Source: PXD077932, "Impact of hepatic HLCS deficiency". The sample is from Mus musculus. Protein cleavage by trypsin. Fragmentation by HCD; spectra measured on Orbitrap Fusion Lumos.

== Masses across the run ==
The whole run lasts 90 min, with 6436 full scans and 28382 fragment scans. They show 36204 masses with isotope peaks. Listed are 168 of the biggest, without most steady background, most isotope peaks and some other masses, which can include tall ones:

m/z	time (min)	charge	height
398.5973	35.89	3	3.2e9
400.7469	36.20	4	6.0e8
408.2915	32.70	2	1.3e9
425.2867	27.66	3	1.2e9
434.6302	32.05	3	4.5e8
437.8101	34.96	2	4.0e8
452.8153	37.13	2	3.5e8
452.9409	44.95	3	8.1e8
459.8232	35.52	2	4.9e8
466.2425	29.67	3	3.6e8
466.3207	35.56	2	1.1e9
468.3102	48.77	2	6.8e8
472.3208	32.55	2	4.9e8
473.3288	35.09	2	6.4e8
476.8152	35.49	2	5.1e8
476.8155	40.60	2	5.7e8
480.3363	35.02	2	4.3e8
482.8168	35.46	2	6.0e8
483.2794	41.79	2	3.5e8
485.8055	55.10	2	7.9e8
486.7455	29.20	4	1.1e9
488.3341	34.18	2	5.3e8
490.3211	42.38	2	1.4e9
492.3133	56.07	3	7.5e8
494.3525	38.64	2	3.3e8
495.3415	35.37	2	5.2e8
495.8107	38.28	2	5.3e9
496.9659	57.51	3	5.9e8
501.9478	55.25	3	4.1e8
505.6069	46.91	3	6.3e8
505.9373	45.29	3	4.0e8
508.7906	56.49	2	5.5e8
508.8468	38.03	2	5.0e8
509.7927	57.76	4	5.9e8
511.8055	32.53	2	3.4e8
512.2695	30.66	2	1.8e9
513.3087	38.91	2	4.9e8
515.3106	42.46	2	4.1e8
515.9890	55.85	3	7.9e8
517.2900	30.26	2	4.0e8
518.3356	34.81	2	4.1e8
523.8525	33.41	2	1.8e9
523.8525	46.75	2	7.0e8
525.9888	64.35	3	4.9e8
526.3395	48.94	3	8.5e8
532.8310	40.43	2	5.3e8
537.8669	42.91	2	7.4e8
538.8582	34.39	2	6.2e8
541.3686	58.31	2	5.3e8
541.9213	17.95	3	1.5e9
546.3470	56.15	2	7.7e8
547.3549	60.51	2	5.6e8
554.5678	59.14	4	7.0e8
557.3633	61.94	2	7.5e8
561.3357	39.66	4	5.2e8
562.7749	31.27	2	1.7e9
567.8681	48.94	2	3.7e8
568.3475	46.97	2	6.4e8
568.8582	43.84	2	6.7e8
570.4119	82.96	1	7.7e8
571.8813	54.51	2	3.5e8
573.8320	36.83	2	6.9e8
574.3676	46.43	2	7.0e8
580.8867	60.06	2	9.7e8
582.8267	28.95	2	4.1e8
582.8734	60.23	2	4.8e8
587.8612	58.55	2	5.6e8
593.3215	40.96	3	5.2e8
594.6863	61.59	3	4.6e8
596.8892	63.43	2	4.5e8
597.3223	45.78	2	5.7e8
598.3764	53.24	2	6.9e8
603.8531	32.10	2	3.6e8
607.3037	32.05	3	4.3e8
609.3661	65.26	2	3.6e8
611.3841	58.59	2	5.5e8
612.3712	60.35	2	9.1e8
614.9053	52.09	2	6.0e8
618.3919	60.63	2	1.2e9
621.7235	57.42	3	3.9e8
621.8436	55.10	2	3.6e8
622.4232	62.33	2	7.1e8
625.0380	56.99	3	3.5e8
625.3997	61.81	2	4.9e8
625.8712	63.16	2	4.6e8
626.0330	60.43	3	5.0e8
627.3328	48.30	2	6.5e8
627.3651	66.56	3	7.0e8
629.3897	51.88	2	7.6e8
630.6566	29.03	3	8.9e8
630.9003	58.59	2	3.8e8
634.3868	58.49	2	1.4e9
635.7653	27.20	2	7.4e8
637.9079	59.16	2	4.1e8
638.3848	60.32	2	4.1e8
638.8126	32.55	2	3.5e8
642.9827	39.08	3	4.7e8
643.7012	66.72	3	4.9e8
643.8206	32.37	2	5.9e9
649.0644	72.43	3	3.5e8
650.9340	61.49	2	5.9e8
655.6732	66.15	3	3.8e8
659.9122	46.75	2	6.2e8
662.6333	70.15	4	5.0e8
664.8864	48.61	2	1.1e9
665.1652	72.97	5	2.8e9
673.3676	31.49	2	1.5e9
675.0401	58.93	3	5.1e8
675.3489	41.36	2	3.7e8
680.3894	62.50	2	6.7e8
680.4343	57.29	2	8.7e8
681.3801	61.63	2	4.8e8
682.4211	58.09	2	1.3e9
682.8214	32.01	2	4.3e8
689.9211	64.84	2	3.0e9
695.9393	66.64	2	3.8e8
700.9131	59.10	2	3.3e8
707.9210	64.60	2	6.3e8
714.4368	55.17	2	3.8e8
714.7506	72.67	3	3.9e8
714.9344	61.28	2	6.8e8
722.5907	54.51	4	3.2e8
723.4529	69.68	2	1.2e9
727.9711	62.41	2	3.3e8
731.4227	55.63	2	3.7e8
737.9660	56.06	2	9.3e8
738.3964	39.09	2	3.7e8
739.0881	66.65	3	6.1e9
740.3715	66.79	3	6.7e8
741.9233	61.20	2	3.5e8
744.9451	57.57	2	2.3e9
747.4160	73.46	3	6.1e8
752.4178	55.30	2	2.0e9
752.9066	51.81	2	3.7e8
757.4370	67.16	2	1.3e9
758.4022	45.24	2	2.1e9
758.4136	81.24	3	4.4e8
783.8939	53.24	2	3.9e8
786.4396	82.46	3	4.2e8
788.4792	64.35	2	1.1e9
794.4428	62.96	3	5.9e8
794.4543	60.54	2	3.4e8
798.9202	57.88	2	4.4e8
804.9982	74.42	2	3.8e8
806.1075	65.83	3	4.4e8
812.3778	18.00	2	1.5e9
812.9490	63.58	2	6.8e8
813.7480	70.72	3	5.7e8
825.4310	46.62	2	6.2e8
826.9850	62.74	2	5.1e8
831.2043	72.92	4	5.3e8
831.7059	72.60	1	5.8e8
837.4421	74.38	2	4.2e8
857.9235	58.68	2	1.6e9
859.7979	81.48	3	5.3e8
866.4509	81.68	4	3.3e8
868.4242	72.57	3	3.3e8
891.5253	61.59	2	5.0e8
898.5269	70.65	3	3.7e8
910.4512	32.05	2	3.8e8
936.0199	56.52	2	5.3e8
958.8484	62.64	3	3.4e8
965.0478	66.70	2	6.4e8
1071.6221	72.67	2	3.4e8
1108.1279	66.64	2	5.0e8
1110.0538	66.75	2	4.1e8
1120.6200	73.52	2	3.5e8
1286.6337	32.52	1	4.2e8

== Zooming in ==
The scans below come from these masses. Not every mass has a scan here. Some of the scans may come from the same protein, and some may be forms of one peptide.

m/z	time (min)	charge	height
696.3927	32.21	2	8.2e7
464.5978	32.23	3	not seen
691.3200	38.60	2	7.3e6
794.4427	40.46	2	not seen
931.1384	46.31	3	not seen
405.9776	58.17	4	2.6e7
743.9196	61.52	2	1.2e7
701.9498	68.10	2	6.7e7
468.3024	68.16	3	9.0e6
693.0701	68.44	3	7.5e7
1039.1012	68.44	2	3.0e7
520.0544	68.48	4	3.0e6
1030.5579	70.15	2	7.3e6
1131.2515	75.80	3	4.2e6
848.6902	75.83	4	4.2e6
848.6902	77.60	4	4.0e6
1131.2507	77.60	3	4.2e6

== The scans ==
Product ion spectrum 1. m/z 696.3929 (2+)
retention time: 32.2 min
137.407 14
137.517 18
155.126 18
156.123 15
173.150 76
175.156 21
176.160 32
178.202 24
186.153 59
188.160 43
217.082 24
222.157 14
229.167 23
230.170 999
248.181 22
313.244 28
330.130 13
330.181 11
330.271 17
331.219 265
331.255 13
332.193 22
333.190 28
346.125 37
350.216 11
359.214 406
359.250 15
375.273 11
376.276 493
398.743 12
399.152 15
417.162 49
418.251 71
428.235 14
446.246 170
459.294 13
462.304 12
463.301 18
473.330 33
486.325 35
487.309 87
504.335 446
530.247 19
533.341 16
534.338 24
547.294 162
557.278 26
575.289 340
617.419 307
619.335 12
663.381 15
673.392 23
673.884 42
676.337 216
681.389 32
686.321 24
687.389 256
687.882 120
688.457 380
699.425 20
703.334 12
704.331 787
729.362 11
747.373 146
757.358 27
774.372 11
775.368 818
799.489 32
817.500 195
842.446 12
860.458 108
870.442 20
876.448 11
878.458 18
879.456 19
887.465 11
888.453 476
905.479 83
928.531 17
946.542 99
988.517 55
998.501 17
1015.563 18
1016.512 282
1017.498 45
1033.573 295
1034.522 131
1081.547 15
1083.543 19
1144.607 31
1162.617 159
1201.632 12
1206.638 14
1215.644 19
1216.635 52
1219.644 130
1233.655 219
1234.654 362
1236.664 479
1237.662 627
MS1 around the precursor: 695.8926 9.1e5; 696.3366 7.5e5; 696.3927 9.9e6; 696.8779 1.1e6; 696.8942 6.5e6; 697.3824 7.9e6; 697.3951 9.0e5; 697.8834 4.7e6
Leading candidate: (+229.16)-ESEEALQK(+229.16), 99%
Protein: Ribosome-binding protein 1 (Rrbp1, Q99PL5)
What each peak is:
230.170,whole tag
775.368,b5
704.331,b4
376.276,y1
888.453,b6
504.335,y2
359.214,b1
688.457,y4
575.289,b3
617.419,y3
1033.573,y7
1016.512,b7
331.219,a1
687.389,parent-H2O^2+
676.337,a4
817.500,y5
446.246,b2
547.294,a3
747.373,a5
687.882,parent-NH3^2+
860.458,a6
946.542,y6
487.309,y2-NH3
418.251,a2
988.517,a7
417.162,internal-SEEA
346.125,internal-SEE
486.325,y2-H2O
799.489,y5-H2O
757.358,b5-H2O
557.278,b3-H2O
217.082,internal-SE
686.321,b4-H2O
870.442,b6-H2O
1015.563,y7-H2O
998.501,b7-H2O
928.531,y6-H2O
359.250,y1-NH3
428.235,b2-H2O
330.130,internal-EEA

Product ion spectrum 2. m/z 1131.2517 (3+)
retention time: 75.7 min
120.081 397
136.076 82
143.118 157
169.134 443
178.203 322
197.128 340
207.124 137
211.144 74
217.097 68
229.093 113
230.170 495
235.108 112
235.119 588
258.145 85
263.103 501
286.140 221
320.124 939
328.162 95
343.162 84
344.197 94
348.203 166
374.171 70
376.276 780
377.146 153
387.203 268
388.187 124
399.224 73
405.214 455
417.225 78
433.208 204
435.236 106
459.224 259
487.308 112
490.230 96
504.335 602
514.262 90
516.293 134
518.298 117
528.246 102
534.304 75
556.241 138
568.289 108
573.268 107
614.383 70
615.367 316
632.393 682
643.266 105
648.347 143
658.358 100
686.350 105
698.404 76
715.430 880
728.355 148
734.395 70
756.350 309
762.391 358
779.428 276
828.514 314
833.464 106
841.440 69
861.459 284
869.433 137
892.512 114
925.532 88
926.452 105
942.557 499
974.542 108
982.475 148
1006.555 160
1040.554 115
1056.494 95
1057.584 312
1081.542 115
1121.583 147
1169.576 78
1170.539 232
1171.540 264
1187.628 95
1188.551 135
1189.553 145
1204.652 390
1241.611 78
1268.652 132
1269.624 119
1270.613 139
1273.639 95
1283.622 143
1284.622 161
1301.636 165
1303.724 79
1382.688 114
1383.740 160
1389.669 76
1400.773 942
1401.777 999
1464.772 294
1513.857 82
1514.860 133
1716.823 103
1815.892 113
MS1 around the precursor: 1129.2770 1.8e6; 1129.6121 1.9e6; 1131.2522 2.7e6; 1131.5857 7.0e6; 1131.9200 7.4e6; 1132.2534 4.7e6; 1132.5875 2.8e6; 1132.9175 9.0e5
Leading candidate: FDGILGMGYPHISVNNVLPVFDNLM(+15.99)QQK(+229.16), 99%
Protein: Cathepsin D (Ctsd, P18242)
What each peak is:
1401.777,y10-CH4SO isotope
1400.773,y10-CH4SO
320.124,b3
715.430,y4-CH4SO
376.276,y1
632.393,y3
504.335,y2
263.103,b2
942.557,y6-CH4SO
230.170,whole tag
405.214,a4
120.081,imm(F)
1204.652,y8-CH4SO
615.367,y3-NH3
828.514,y5-CH4SO
1057.584,y7-CH4SO
1464.772,y10
779.428,y4
1171.540,b11-H2O isotope
459.224,internal-PVFD
1170.539,b11-H2O
286.140,internal-DGI
433.208,b4
348.203,internal-PHI
1301.636,b12
1284.622,b12-H2O isotope
1006.555,y6
377.146,internal-FDN
1121.583,y7
1189.553,b11 isotope
648.347,internal-PHISVN
1283.622,b12-H2O
1188.551,b11
1514.860,y11-CH4SO isotope
1268.652,y8
892.512,y5
487.308,y2-NH3
235.108,a2
573.268,internal-PVFDN
435.236,internal-PHIS
686.350,internal-PVFDNL
490.230,internal-FDNL
1273.639,a12
328.162,internal-VNN
344.197,internal-PVF
343.162,internal-DNL
136.076,imm(Y)
1513.857,y11-CH4SO
1303.724,y9-CH4SO
1241.611,b23-H2O^2+
534.304,internal-PHISV
399.224,internal-DGIL
614.383,y3-H2O

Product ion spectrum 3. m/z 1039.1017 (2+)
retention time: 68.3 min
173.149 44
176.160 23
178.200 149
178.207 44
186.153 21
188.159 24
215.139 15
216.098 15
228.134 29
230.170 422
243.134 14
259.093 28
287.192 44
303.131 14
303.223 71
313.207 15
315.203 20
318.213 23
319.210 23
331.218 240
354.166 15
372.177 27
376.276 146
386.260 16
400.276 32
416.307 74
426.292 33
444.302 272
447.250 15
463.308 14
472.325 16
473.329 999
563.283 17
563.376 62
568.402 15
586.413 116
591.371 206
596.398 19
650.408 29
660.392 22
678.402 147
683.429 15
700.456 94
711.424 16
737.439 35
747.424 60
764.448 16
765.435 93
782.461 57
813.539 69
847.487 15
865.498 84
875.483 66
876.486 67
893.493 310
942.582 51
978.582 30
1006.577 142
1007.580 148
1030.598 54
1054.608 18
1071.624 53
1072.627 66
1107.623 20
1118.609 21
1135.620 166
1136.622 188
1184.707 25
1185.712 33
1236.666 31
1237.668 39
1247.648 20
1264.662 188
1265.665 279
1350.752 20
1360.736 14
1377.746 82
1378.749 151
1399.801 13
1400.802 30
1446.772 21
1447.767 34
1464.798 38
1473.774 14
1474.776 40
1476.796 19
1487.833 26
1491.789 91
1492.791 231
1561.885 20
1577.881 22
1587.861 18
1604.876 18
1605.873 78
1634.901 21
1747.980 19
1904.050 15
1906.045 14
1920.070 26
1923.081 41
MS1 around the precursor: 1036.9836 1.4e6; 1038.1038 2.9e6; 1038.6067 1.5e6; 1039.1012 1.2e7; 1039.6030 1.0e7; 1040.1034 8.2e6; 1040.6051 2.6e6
Leading candidate: (+229.16)-TLFSSQIEELNLPK(+229.16), 99%
Protein: a variant or close relative of Serine protease inhibitor A3K (Serpina3k, P07759)
What each peak is:
473.329,y2
230.170,whole tag
893.493,b6
1265.665,b9 isotope
444.302,b2
331.218,b1
591.371,b3
1136.622,b8 isotope
1264.662,b9
1135.620,b8
1007.580,b7 isotope
678.402,b4
376.276,y1
1006.577,b7
586.413,y3
700.456,y4
765.435,b5
1491.789,b11
865.498,a6
1377.746,b10
416.307,a2
303.223,a1
813.539,y5
876.486,b6-H2O isotope
875.483,b6-H2O
1072.627,y7 isotope
563.376,a3
747.424,b5-H2O
1071.624,y7
942.582,y6
1237.668,a9 isotope
737.439,a5
1185.712,y8 isotope
426.292,b2-H2O
1236.666,a9
978.582,a7
228.134,internal-LN
650.408,a4
259.093,internal-EE
372.177,internal-IEE
1184.707,y8
660.392,b4-H2O
1107.623,a8
1054.608,y7-NH3
1604.876,b12
568.402,y3-H2O
215.139,internal-IE-CO
216.098,internal-SQ
683.429,y4-NH3
354.166,internal-IEE-H2O
243.134,internal-IE
303.131,internal-SSQ
1473.774,b11-H2O
1399.801,y10

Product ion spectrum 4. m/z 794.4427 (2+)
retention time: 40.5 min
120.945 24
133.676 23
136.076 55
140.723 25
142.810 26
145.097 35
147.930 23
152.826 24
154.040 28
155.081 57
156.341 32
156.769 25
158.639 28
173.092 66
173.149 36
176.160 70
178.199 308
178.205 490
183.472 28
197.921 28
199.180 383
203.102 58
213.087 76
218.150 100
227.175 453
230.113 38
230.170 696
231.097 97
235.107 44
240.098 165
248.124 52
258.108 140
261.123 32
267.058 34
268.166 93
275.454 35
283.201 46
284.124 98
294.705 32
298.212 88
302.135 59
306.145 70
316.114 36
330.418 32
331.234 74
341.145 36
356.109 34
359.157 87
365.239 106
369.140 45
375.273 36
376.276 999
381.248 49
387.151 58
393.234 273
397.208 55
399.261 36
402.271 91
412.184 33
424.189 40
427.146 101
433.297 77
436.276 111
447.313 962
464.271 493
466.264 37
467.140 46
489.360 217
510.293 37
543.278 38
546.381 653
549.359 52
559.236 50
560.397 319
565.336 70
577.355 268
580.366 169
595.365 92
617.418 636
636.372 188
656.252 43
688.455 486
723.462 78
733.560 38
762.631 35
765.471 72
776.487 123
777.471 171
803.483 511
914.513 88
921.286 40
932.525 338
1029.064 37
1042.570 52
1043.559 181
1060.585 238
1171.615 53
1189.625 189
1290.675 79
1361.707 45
Leading candidate: LLATEQEDAAVAK(+229.16), 99%
Protein: Ribosome-binding protein 1 (Rrbp1, Q99PL5)
What each peak is:
376.276,y1
447.313,y2
230.170,whole tag
546.381,y3
617.418,y4
803.483,y6
688.455,y5
227.175,b2
199.180,a2
932.525,y7
1060.585,y8
1189.625,y9
1043.559,y8-NH3
240.098,internal-EQ-H2O
258.108,internal-EQ
284.124,internal-ATE-H2O
231.097,internal-TE
914.513,y7-H2O
298.212,b3
359.157,internal-TEQ
1290.675,y10
213.087,internal-TE-H2O
173.092,internal-AT
302.135,internal-ATE
387.151,internal-EQE
203.102,internal-TE-CO
155.081,internal-AT-H2O
1171.615,y9-H2O
1042.570,y8-H2O
381.248,b4-H2O
369.140,internal-EQE-H2O
1361.707,y11
230.113,internal-EQ-CO
510.293,b5-H2O
316.114,internal-EDA
341.145,internal-TEQ-H2O
399.261,b4
145.097,internal-AT-CO

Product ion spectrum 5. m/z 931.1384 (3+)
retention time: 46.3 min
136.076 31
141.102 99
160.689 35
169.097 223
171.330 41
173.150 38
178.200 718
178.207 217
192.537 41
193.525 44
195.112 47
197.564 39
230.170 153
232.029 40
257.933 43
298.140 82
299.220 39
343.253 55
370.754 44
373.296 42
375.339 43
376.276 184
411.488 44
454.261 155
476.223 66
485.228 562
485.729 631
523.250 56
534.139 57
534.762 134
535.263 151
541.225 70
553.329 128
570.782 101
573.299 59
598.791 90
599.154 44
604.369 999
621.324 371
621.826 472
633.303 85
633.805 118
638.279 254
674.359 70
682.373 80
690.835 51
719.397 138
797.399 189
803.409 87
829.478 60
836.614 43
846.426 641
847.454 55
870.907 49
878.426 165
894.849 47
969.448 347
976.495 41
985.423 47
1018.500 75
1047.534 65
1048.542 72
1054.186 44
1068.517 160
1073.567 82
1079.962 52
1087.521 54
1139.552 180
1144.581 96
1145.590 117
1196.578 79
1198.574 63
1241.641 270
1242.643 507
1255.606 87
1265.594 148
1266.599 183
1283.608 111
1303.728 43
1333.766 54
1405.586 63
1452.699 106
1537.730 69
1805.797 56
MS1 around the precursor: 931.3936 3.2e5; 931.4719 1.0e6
Leading candidate: (+229.16)-SHVEDGDVAGSPAVPPAEQDPMK(+229.16), 99%
Protein: Ribosome-binding protein 1 (Rrbp1, Q99PL5)
What each peak is:
604.369,y3
485.729,b7^2+ isotope
485.228,b7^2+
621.826,y9^2+ isotope
621.324,y9^2+
969.448,b7
1241.641,y9
638.279,internal-PPAEQD
169.097,internal-PA
797.399,b5
376.276,y1
1266.599,b11-H2O isotope
1139.552,b9
1068.517,b8
454.261,b2
230.170,whole tag
535.263,b8^2+ isotope
1265.594,b11-H2O
719.397,y4
534.762,b8^2+
553.329,b3
633.805,b11-H2O^2+ isotope
1145.590,y8 isotope
1283.608,b11
141.102,internal-PA-CO
1144.581,y8
598.791,b10^2+
1255.606,a11
633.303,b11-H2O^2+
298.140,internal-PAE
682.373,b4
1196.578,b10
1048.542,y7 isotope
541.225,internal-PAEQD
476.223,b7-H2O^2+
1047.534,y7
523.250,internal-PPAEQ
847.454,y5
690.835,b12^2+
195.112,internal-PP
976.495,y6

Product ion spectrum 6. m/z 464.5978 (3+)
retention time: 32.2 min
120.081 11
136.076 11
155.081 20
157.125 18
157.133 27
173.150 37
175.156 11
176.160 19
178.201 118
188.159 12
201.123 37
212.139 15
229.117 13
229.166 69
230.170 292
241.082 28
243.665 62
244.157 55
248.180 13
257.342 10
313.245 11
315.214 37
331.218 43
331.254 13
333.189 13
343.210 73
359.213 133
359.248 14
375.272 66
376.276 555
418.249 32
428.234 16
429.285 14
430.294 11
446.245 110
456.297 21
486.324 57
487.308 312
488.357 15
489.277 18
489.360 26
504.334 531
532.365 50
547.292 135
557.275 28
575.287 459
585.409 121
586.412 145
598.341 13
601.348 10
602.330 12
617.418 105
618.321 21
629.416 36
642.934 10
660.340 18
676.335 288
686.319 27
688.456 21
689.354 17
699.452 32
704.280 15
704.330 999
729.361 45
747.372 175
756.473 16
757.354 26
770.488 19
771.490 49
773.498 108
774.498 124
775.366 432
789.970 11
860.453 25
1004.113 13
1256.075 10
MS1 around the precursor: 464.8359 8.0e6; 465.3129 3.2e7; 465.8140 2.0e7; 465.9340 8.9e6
Same neutral mass as scan 1, at another charge and at about the same time. Recurring here: scan 1's b2, b3, b4, b5, y1, y2, y3 and y4.
Leading candidate: (+229.16)-ESEEALQK(+229.16), 99%
Protein: Ribosome-binding protein 1 (Rrbp1, Q99PL5)
What each peak is:
704.330,b4
376.276,y1
504.334,y2
575.287,b3
775.366,b5
487.308,y2-NH3
230.170,whole tag
676.335,a4
747.372,a5
547.292,a3
359.213,b1
446.245,b2
617.418,y3
486.324,y2-H2O
244.157,y2-NH3^2+
331.218,a1
418.249,a2
557.275,b3-H2O
686.319,b4-H2O
757.354,b5-H2O
688.456,y4
428.234,b2-H2O
359.248,y1-NH3

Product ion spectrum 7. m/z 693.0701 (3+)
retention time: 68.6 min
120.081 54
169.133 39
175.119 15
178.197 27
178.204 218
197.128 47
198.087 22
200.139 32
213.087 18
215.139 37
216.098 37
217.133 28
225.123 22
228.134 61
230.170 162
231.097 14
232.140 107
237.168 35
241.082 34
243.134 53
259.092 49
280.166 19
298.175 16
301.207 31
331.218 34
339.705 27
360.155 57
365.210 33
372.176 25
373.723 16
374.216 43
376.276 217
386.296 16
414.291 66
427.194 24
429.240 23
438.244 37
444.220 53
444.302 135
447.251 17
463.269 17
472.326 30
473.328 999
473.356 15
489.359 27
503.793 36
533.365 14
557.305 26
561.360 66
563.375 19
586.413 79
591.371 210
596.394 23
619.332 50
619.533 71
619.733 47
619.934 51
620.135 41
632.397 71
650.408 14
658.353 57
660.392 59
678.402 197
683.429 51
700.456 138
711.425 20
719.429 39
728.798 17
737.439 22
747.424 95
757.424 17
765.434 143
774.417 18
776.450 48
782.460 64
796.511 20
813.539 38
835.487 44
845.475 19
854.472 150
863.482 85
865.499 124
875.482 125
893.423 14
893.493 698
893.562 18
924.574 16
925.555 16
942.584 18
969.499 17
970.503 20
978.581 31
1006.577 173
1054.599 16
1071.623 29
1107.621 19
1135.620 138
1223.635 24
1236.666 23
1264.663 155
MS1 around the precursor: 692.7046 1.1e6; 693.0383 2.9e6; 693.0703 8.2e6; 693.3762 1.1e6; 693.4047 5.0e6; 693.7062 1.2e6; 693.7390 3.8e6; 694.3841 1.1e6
Same neutral mass as scan 3, at another charge and at about the same time. Recurring here: scan 3's b9, y1, y2, y3, y4, y5, y6 and y7.
Leading candidate: (+229.16)-TLFSSQIEELNLPK(+229.16), 99%
Protein: a variant or close relative of Serine protease inhibitor A3K (Serpina3k, P07759)
What each peak is:
473.328,y2
893.493,b6
376.276,y1
591.371,b3
678.402,b4
1006.577,b7
230.170,whole tag
1264.663,b9
765.434,b5
700.456,y4
1135.620,b8
444.302,b2
875.482,b6-H2O
865.499,a6
747.424,b5-H2O
586.413,y3
228.134,internal-LN
660.392,b4-H2O
120.081,imm(F)
243.134,internal-IE
683.429,y4-NH3
259.092,internal-EE
813.539,y5
215.139,internal-IE-CO
216.098,internal-SQ
237.168,y2^2+
331.218,b1
241.082,internal-EE-H2O
200.139,internal-LN-CO
978.581,a7
1071.623,y7
372.176,internal-IEE
1236.666,a9
225.123,internal-IE-H2O
737.439,a5
198.087,internal-SQ-H2O
796.511,y5-NH3
1107.621,a8
563.375,a3
942.584,y6
924.574,y6-H2O
925.555,y6-NH3
1054.599,y7-NH3
231.097,internal-EE-CO
650.408,a4
Likely also present: (+229.16)-AIFASGSPFDPVTLPDGR, charge 3, m/z 692.70; its peaks: y1 175.119, y2 232.140, b2 414.291, y4 444.220, y5 557.305, b3 561.360, b4 632.397, y6 658.353, b5 719.429, y7 757.424, b6 776.450, y8 854.472, b7 863.482, y9 969.499

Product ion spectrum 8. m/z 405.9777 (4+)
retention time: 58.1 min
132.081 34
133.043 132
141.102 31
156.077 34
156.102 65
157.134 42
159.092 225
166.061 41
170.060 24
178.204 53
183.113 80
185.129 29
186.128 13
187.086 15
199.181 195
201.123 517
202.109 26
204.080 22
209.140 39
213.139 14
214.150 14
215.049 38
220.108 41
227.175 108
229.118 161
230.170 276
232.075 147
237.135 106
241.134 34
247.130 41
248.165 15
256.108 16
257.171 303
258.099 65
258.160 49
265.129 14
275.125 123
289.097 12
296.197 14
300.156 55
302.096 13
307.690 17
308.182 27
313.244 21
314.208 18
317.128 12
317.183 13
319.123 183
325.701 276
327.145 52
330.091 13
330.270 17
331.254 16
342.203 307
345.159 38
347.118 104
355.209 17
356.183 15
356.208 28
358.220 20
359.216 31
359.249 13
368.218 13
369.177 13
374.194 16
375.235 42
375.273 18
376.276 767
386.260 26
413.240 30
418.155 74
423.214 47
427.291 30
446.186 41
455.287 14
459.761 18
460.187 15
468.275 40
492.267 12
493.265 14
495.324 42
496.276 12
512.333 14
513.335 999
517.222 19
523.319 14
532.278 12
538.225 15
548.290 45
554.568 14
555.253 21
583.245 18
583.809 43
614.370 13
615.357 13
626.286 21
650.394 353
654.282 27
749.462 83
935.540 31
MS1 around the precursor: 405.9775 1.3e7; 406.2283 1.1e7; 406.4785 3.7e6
Leading candidate: ILDIAC(+57.02)WVHHK(+229.16), 99%
Protein: Cathepsin D (Ctsd, P18242)
What each peak is:
513.335,y2
376.276,y1
201.123,internal-LD-CO
650.394,y3
342.203,b3
257.171,y2^2+
325.701,y3^2+
230.170,whole tag
159.092,imm(W)
199.181,a2
319.123,internal-C(+57.02)W-CO
229.118,internal-LD
232.075,internal-AC(+57.02)
133.043,imm(C(cam))
275.125,internal-HH
227.175,b2
237.135,internal-VH
347.118,internal-C(+57.02)W
749.462,y4
418.155,internal-AC(+57.02)W
300.156,internal-DIA
423.214,internal-WVH
548.290,y6^2+
583.809,y7^2+
157.134,internal-IA-CO
495.324,y2-H2O
375.235,y4^2+
247.130,internal-HH-CO
446.186,internal-C(+57.02)WV
468.275,y5^2+
209.140,internal-VH-CO
345.159,internal-IAC(+57.02)
935.540,y5
413.240,internal-LDIA
427.291,a4
185.129,internal-IA
204.080,internal-AC(+57.02)-CO
517.222,internal-AC(+57.02)WV
314.208,a3
459.761,y5-NH3^2+
583.245,internal-C(+57.02)WVH
374.194,internal-VHH
460.187,internal-DIAC(+57.02)
455.287,b4
359.249,y1-NH3

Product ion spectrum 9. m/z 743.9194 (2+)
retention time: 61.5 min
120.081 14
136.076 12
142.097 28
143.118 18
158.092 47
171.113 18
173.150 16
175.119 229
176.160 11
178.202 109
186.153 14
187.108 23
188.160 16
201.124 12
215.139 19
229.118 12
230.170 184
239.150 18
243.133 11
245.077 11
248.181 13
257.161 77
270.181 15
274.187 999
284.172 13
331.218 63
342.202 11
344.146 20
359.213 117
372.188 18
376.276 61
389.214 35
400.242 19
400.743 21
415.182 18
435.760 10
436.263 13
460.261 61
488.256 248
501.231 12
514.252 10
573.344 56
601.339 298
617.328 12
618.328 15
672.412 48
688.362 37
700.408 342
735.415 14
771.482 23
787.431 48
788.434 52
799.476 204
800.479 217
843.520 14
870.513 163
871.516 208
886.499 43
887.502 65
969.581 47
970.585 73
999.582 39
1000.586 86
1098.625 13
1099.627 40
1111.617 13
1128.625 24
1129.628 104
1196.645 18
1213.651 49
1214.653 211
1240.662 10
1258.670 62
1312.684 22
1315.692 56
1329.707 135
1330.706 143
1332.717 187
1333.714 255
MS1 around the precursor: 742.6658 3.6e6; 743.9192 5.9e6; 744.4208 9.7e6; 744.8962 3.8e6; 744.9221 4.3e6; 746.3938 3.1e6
Leading candidate: (+229.16)-EELVVAVEDVR, 99%
Protein: Catenin alpha-1 (Ctnna1, P26231)
What each peak is:
274.187,y2
700.408,b4
601.339,b3
488.256,b2
175.119,y1
799.476,b5
230.170,whole tag
870.513,b6
359.213,b1
257.161,y2-NH3
331.218,a1
460.261,a2
573.344,a3
1213.651,b9
672.412,a4
787.431,y7
969.581,b7
158.092,y1-NH3
886.499,y8
999.582,y9
688.362,y6
389.214,y3
1128.625,y10
771.482,a5
344.146,internal-VED
215.139,internal-EL-CO
143.118,internal-VA-CO
415.182,internal-AVED
372.188,y3-NH3
171.113,internal-VA
270.181,internal-VVA
1098.625,b8
501.231,y4-NH3
229.118,internal-VE
617.328,y5
201.124,internal-VE-CO
245.077,internal-ED
342.202,internal-ELV
243.133,internal-EL

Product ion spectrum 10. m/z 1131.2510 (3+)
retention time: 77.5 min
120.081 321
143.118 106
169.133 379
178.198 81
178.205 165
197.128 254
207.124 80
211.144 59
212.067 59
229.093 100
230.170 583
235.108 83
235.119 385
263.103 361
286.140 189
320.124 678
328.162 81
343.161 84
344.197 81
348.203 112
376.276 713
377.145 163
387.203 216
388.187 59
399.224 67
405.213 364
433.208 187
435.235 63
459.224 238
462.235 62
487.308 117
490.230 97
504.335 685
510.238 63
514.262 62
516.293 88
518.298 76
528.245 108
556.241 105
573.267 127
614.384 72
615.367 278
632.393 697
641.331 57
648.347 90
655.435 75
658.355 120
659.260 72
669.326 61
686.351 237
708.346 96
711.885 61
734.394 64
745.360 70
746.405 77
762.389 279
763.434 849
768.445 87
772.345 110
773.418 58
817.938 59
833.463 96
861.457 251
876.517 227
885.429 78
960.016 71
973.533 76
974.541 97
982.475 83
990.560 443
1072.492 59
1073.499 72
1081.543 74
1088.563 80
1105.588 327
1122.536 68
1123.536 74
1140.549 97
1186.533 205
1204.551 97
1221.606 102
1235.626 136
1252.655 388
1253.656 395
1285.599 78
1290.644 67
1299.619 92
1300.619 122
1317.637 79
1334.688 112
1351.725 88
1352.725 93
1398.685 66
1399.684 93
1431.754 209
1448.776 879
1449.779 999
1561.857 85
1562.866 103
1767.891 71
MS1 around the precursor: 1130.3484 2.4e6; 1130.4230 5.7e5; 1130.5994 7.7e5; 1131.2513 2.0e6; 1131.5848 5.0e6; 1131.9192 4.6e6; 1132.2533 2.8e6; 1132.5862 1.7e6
Same precursor as scan 2, but 2 min later. A modification may sit on another residue here, which would move the fragments between the two sites. Shared peaks include that scan's b2, b3, b4, y1, y2 and y3.
Leading candidate: FDGILGM(+15.99)GYPHISVNNVLPVFDNLMQQK(+229.16), 95%
Protein: Cathepsin D (Ctsd, P18242)
What each peak is:
1449.779,y10 isotope
1448.776,y10
763.434,y4
376.276,y1
632.393,y3
504.335,y2
320.124,b3
230.170,whole tag
990.560,y6
1253.656,y8 isotope
1252.655,y8
235.119,internal-PH
169.133,internal-PV-CO
405.213,a4
263.103,b2
1105.588,y7
120.081,imm(F)
615.367,y3-NH3
197.128,internal-PV
459.224,internal-PVFD
686.351,b7-CH4SO
876.517,y5
1431.754,y10-NH3
1186.533,b11-H2O
286.140,internal-DGI
433.208,b4
377.145,internal-FDN
1235.626,y8-NH3
573.267,internal-PVFDN
1300.619,b12-H2O isotope
487.308,y2-NH3
348.203,internal-PHI
1334.688,y9-NH3
1562.866,y11 isotope
229.093,internal-NN
1140.549,b11-CH4SO
1204.551,b11
490.230,internal-FDNL
1352.725,y9 isotope
1299.619,b12-H2O
648.347,internal-PHISVN
1351.725,y9
1561.857,y11
343.161,internal-DNL
235.108,a2
328.162,internal-VNN
344.197,internal-PVF
207.124,internal-PH-CO
1088.563,y7-NH3
1317.637,b12
746.405,y4-NH3
973.533,y6-NH3
614.384,y3-H2O
399.224,internal-DGIL
435.235,internal-PHIS
211.144,internal-LP

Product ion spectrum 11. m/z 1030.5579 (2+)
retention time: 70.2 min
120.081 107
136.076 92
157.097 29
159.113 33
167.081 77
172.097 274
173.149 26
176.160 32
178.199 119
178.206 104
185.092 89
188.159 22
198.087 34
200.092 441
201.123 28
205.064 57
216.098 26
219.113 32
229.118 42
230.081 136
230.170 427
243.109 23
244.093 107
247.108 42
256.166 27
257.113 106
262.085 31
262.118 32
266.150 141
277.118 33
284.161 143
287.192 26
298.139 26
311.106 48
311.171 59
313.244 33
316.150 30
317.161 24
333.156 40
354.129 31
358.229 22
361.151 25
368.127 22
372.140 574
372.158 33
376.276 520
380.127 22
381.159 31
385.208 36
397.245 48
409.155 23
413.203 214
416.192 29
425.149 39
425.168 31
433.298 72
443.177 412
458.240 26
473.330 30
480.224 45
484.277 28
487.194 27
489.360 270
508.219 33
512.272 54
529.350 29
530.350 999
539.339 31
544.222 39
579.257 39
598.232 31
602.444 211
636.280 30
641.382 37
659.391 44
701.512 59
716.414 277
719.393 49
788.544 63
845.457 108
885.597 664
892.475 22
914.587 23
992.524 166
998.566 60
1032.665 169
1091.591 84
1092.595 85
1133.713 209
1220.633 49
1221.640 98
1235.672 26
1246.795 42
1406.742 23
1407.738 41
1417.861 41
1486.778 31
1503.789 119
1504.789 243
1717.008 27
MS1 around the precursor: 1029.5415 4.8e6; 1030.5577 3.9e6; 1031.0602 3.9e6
Leading candidate: YM(+15.99)GGFAGNITFPSVILK(+229.16), 99%
Protein: NADH dehydrogenase [ubiquinone] 1 beta subcomplex subunit 3 (Ndufb3, Q9CQZ6)
What each peak is:
885.597,y6
376.276,y1
230.170,whole tag
489.360,y2
602.444,y3
1133.713,y8
1032.665,y7
284.161,internal-PSV
266.150,internal-PSV-H2O
120.081,imm(F)
136.076,imm(Y)
788.544,y5
701.512,y4
311.106,b2
397.245,internal-PSVI
247.108,b2-CH4SO
1246.795,y9
1417.861,y11
333.156,internal-GGFA
425.149,b4
579.257,b6-CH4SO
508.219,b5-CH4SO
262.118,internal-GGF
262.085,internal-M(+15.99)GG
636.280,b7-CH4SO
361.151,b4-CH4SO
243.109,internal-AGN
409.155,internal-M(+15.99)GGF
368.127,b3

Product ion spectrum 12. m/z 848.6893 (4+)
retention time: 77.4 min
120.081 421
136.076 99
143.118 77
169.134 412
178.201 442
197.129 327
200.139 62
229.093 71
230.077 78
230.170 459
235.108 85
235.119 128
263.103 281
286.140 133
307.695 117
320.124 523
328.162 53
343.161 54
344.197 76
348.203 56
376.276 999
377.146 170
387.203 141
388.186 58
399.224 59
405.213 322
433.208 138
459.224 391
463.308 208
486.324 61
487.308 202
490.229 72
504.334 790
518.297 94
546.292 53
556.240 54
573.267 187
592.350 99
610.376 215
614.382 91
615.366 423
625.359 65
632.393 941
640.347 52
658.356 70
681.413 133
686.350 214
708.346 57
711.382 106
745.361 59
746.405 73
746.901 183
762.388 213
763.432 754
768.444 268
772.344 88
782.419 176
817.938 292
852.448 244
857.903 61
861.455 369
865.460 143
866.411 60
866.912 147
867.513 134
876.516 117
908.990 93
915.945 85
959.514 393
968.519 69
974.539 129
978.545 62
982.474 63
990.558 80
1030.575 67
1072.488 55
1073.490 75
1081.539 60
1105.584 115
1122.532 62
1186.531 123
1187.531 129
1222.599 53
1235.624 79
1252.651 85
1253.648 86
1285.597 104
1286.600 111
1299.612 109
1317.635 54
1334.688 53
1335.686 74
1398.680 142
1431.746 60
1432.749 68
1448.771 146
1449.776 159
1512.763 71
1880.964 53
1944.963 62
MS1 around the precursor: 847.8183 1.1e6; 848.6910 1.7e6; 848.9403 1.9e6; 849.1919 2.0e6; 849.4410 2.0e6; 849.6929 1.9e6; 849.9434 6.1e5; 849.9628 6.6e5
Same neutral mass as scan 10, in a different charge state and at about the same time. Shared peaks include that scan's y2, y3, y4, y5, y6, y7, y8 and y10.
Leading candidate: FDGILGM(+15.99)GYPHISVNNVLPVFDNLMQQK(+229.16), 95%
Protein: Cathepsin D (Ctsd, P18242)
What each peak is:
376.276,y1
632.393,y3
504.334,y2
763.432,y4
320.124,b3
230.170,whole tag
615.366,y3-NH3
120.081,imm(F)
169.134,internal-PV-CO
459.224,internal-PVFD
197.129,internal-PV
405.213,a4
263.103,b2
686.350,b7-CH4SO
487.308,y2-NH3
573.267,internal-PVFDN
377.146,internal-FDN
1449.776,y10 isotope
1448.771,y10
433.208,b4
286.140,internal-DGI
1187.531,b11-H2O isotope
235.119,internal-PH
1186.531,b11-H2O
876.516,y5
1105.584,y7
1299.612,b12-H2O
136.076,imm(Y)
518.297,a5
614.382,y3-H2O
1253.648,y8 isotope
235.108,a2
915.945,b17^2+
1252.651,y8
990.558,y6
1235.624,y8-NH3
230.077,internal-DN
344.197,internal-PVF
1335.686,y9-NH3 isotope
746.405,y4-NH3
490.229,internal-FDNL
229.093,internal-NN
1432.749,y10-NH3 isotope
857.903,b16-NH3^2+
486.324,y2-H2O
866.411,b16^2+
1431.746,y10-NH3
399.224,internal-DGIL
348.203,internal-PHI
1317.635,b12
343.161,internal-DNL
1334.688,y9-NH3
546.292,b5
328.162,internal-VNN

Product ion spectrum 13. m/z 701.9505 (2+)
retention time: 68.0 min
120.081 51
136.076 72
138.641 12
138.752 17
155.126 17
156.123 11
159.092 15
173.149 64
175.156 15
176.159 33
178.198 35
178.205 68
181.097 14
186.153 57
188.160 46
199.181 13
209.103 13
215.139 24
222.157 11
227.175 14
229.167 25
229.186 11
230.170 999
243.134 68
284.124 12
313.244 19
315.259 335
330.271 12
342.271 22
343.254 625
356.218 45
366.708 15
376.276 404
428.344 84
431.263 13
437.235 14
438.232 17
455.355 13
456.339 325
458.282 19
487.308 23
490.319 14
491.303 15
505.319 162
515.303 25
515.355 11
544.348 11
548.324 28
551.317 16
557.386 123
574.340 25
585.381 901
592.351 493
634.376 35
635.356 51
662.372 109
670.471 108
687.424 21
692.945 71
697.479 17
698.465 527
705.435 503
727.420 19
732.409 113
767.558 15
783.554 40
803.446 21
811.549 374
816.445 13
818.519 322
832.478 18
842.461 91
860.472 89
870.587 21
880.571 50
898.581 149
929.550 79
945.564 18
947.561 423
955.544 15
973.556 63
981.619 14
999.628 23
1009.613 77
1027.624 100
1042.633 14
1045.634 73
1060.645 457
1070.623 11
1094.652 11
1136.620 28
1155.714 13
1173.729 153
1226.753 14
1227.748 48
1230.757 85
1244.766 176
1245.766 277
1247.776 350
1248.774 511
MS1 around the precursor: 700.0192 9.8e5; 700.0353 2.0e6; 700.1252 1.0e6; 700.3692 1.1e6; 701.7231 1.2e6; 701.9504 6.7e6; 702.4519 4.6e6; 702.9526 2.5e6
Leading candidate: (+229.16)-LIEILSEK(+229.16), 99%
Protein: Ribosome-binding protein 1 (Rrbp1, Q99PL5)
What each peak is:
230.170,whole tag
585.381,b3
343.254,b1
698.465,b4
705.435,y4
592.351,y3
1060.645,y7
947.561,y6
376.276,y1
811.549,b5
315.259,a1
456.339,b2
818.519,y5
505.319,y2
898.581,b6
557.386,a3
670.471,a4
1027.624,b7
428.344,a2
929.550,y6-H2O
1009.613,b7-H2O
692.945,parent-H2O^2+
243.134,internal-IE
880.571,b6-H2O
356.218,internal-IEI
783.554,a5
574.340,y3-H2O
215.139,internal-IE-CO
999.628,a7
487.308,y2-H2O
870.587,a6
687.424,y4-H2O
227.175,internal-IL
1042.633,y7-H2O
199.181,internal-IL-CO

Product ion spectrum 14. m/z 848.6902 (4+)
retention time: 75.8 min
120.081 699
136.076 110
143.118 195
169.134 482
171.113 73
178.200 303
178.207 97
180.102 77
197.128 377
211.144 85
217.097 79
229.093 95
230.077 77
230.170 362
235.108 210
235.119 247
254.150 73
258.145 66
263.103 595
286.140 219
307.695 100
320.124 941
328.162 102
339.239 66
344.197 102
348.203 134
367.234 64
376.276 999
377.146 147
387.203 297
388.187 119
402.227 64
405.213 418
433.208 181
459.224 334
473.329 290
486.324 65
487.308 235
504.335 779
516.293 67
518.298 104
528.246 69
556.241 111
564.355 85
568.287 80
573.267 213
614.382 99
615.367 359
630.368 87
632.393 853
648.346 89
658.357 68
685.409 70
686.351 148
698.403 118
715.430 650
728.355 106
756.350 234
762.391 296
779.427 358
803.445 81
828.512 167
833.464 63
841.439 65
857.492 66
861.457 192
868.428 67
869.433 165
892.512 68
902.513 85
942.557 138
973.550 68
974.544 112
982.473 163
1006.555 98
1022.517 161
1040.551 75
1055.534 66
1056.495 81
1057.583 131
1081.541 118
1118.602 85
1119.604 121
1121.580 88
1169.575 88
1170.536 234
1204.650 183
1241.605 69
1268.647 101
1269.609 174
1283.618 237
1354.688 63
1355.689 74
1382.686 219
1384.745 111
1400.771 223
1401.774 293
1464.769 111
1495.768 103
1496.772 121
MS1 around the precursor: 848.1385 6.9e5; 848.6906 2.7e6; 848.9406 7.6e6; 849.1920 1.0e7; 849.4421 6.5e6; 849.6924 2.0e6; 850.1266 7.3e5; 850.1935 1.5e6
Same neutral mass as scan 10, at another charge, but 2 min earlier. A modification may sit on another residue here, which would move the fragments between the two sites. Shared peaks include that scan's b2, b3, b4, y1, y2 and y3.
Leading candidate: FDGILGMGYPHISVNNVLPVFDNLM(+15.99)QQK(+229.16), 90%
Protein: Cathepsin D (Ctsd, P18242)
What each peak is:
376.276,y1
320.124,b3
632.393,y3
504.335,y2
120.081,imm(F)
715.430,y4-CH4SO
263.103,b2
405.213,a4
230.170,whole tag
615.367,y3-NH3
779.427,y4
459.224,internal-PVFD
1401.774,y10-CH4SO isotope
1283.618,b12-H2O
487.308,y2-NH3
1170.536,b11-H2O
1400.771,y10-CH4SO
286.140,internal-DGI
573.267,internal-PVFDN
235.108,a2
1204.650,y8-CH4SO
433.208,b4
828.512,y5-CH4SO
686.351,internal-PVFDNL
377.146,internal-FDN
942.557,y6-CH4SO
348.203,internal-PHI
1057.583,y7-CH4SO
1464.769,y10
136.076,imm(Y)
344.197,internal-PVF
328.162,internal-VNN
1268.647,y8
614.382,y3-H2O
1006.555,y6
648.346,internal-PHISVN
1121.580,y7
1241.605,b23-H2O^2+
892.512,y5
486.324,y2-H2O

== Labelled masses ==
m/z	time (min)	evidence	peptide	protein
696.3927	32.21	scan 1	(+229.16)-ESEEALQK(+229.16)	Rrbp1
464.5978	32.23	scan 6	(+229.16)-ESEEALQK(+229.16)	Rrbp1
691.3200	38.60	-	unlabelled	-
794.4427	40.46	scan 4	LLATEQEDAAVAK(+229.16)	Rrbp1
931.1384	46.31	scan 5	(+229.16)-SHVEDGDVAGSPAVPPAEQDPMK(+229.16)	Rrbp1
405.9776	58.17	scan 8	ILDIAC(+57.02)WVHHK(+229.16)	Ctsd
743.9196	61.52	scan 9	(+229.16)-EELVVAVEDVR	Ctnna1
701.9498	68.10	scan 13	(+229.16)-LIEILSEK(+229.16)	Rrbp1
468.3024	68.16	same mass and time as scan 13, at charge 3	(+229.16)-LIEILSEK(+229.16)	Rrbp1
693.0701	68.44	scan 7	(+229.16)-TLFSSQIEELNLPK(+229.16)	a variant or close relative of Serpina3k
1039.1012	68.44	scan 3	(+229.16)-TLFSSQIEELNLPK(+229.16)	a variant or close relative of Serpina3k
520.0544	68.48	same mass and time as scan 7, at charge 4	(+229.16)-TLFSSQIEELNLPK(+229.16)	a variant or close relative of Serpina3k
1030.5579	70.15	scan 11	YM(+15.99)GGFAGNITFPSVILK(+229.16)	Ndufb3
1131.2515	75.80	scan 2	FDGILGMGYPHISVNNVLPVFDNLM(+15.99)QQK(+229.16)	Ctsd
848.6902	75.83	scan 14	FDGILGMGYPHISVNNVLPVFDNLM(+15.99)QQK(+229.16)	Ctsd
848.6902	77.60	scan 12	FDGILGM(+15.99)GYPHISVNNVLPVFDNLMQQK(+229.16)	Ctsd
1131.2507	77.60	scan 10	FDGILGM(+15.99)GYPHISVNNVLPVFDNLMQQK(+229.16)	Ctsd

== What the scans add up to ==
- Scans 1, 4, 5, 6 and 13: 4 peptides of Ribosome-binding protein 1 (Rrbp1, Q99PL5). These scans cover residues 873-880, 911-923, 1078-1085 and 1462-1484 of its 1605 residues.
- Scans 2, 8, 10, 12 and 14: 2 peptides of Cathepsin D (Ctsd, P18242). These scans cover residues 112-122 and 193-220 of its 410 residues.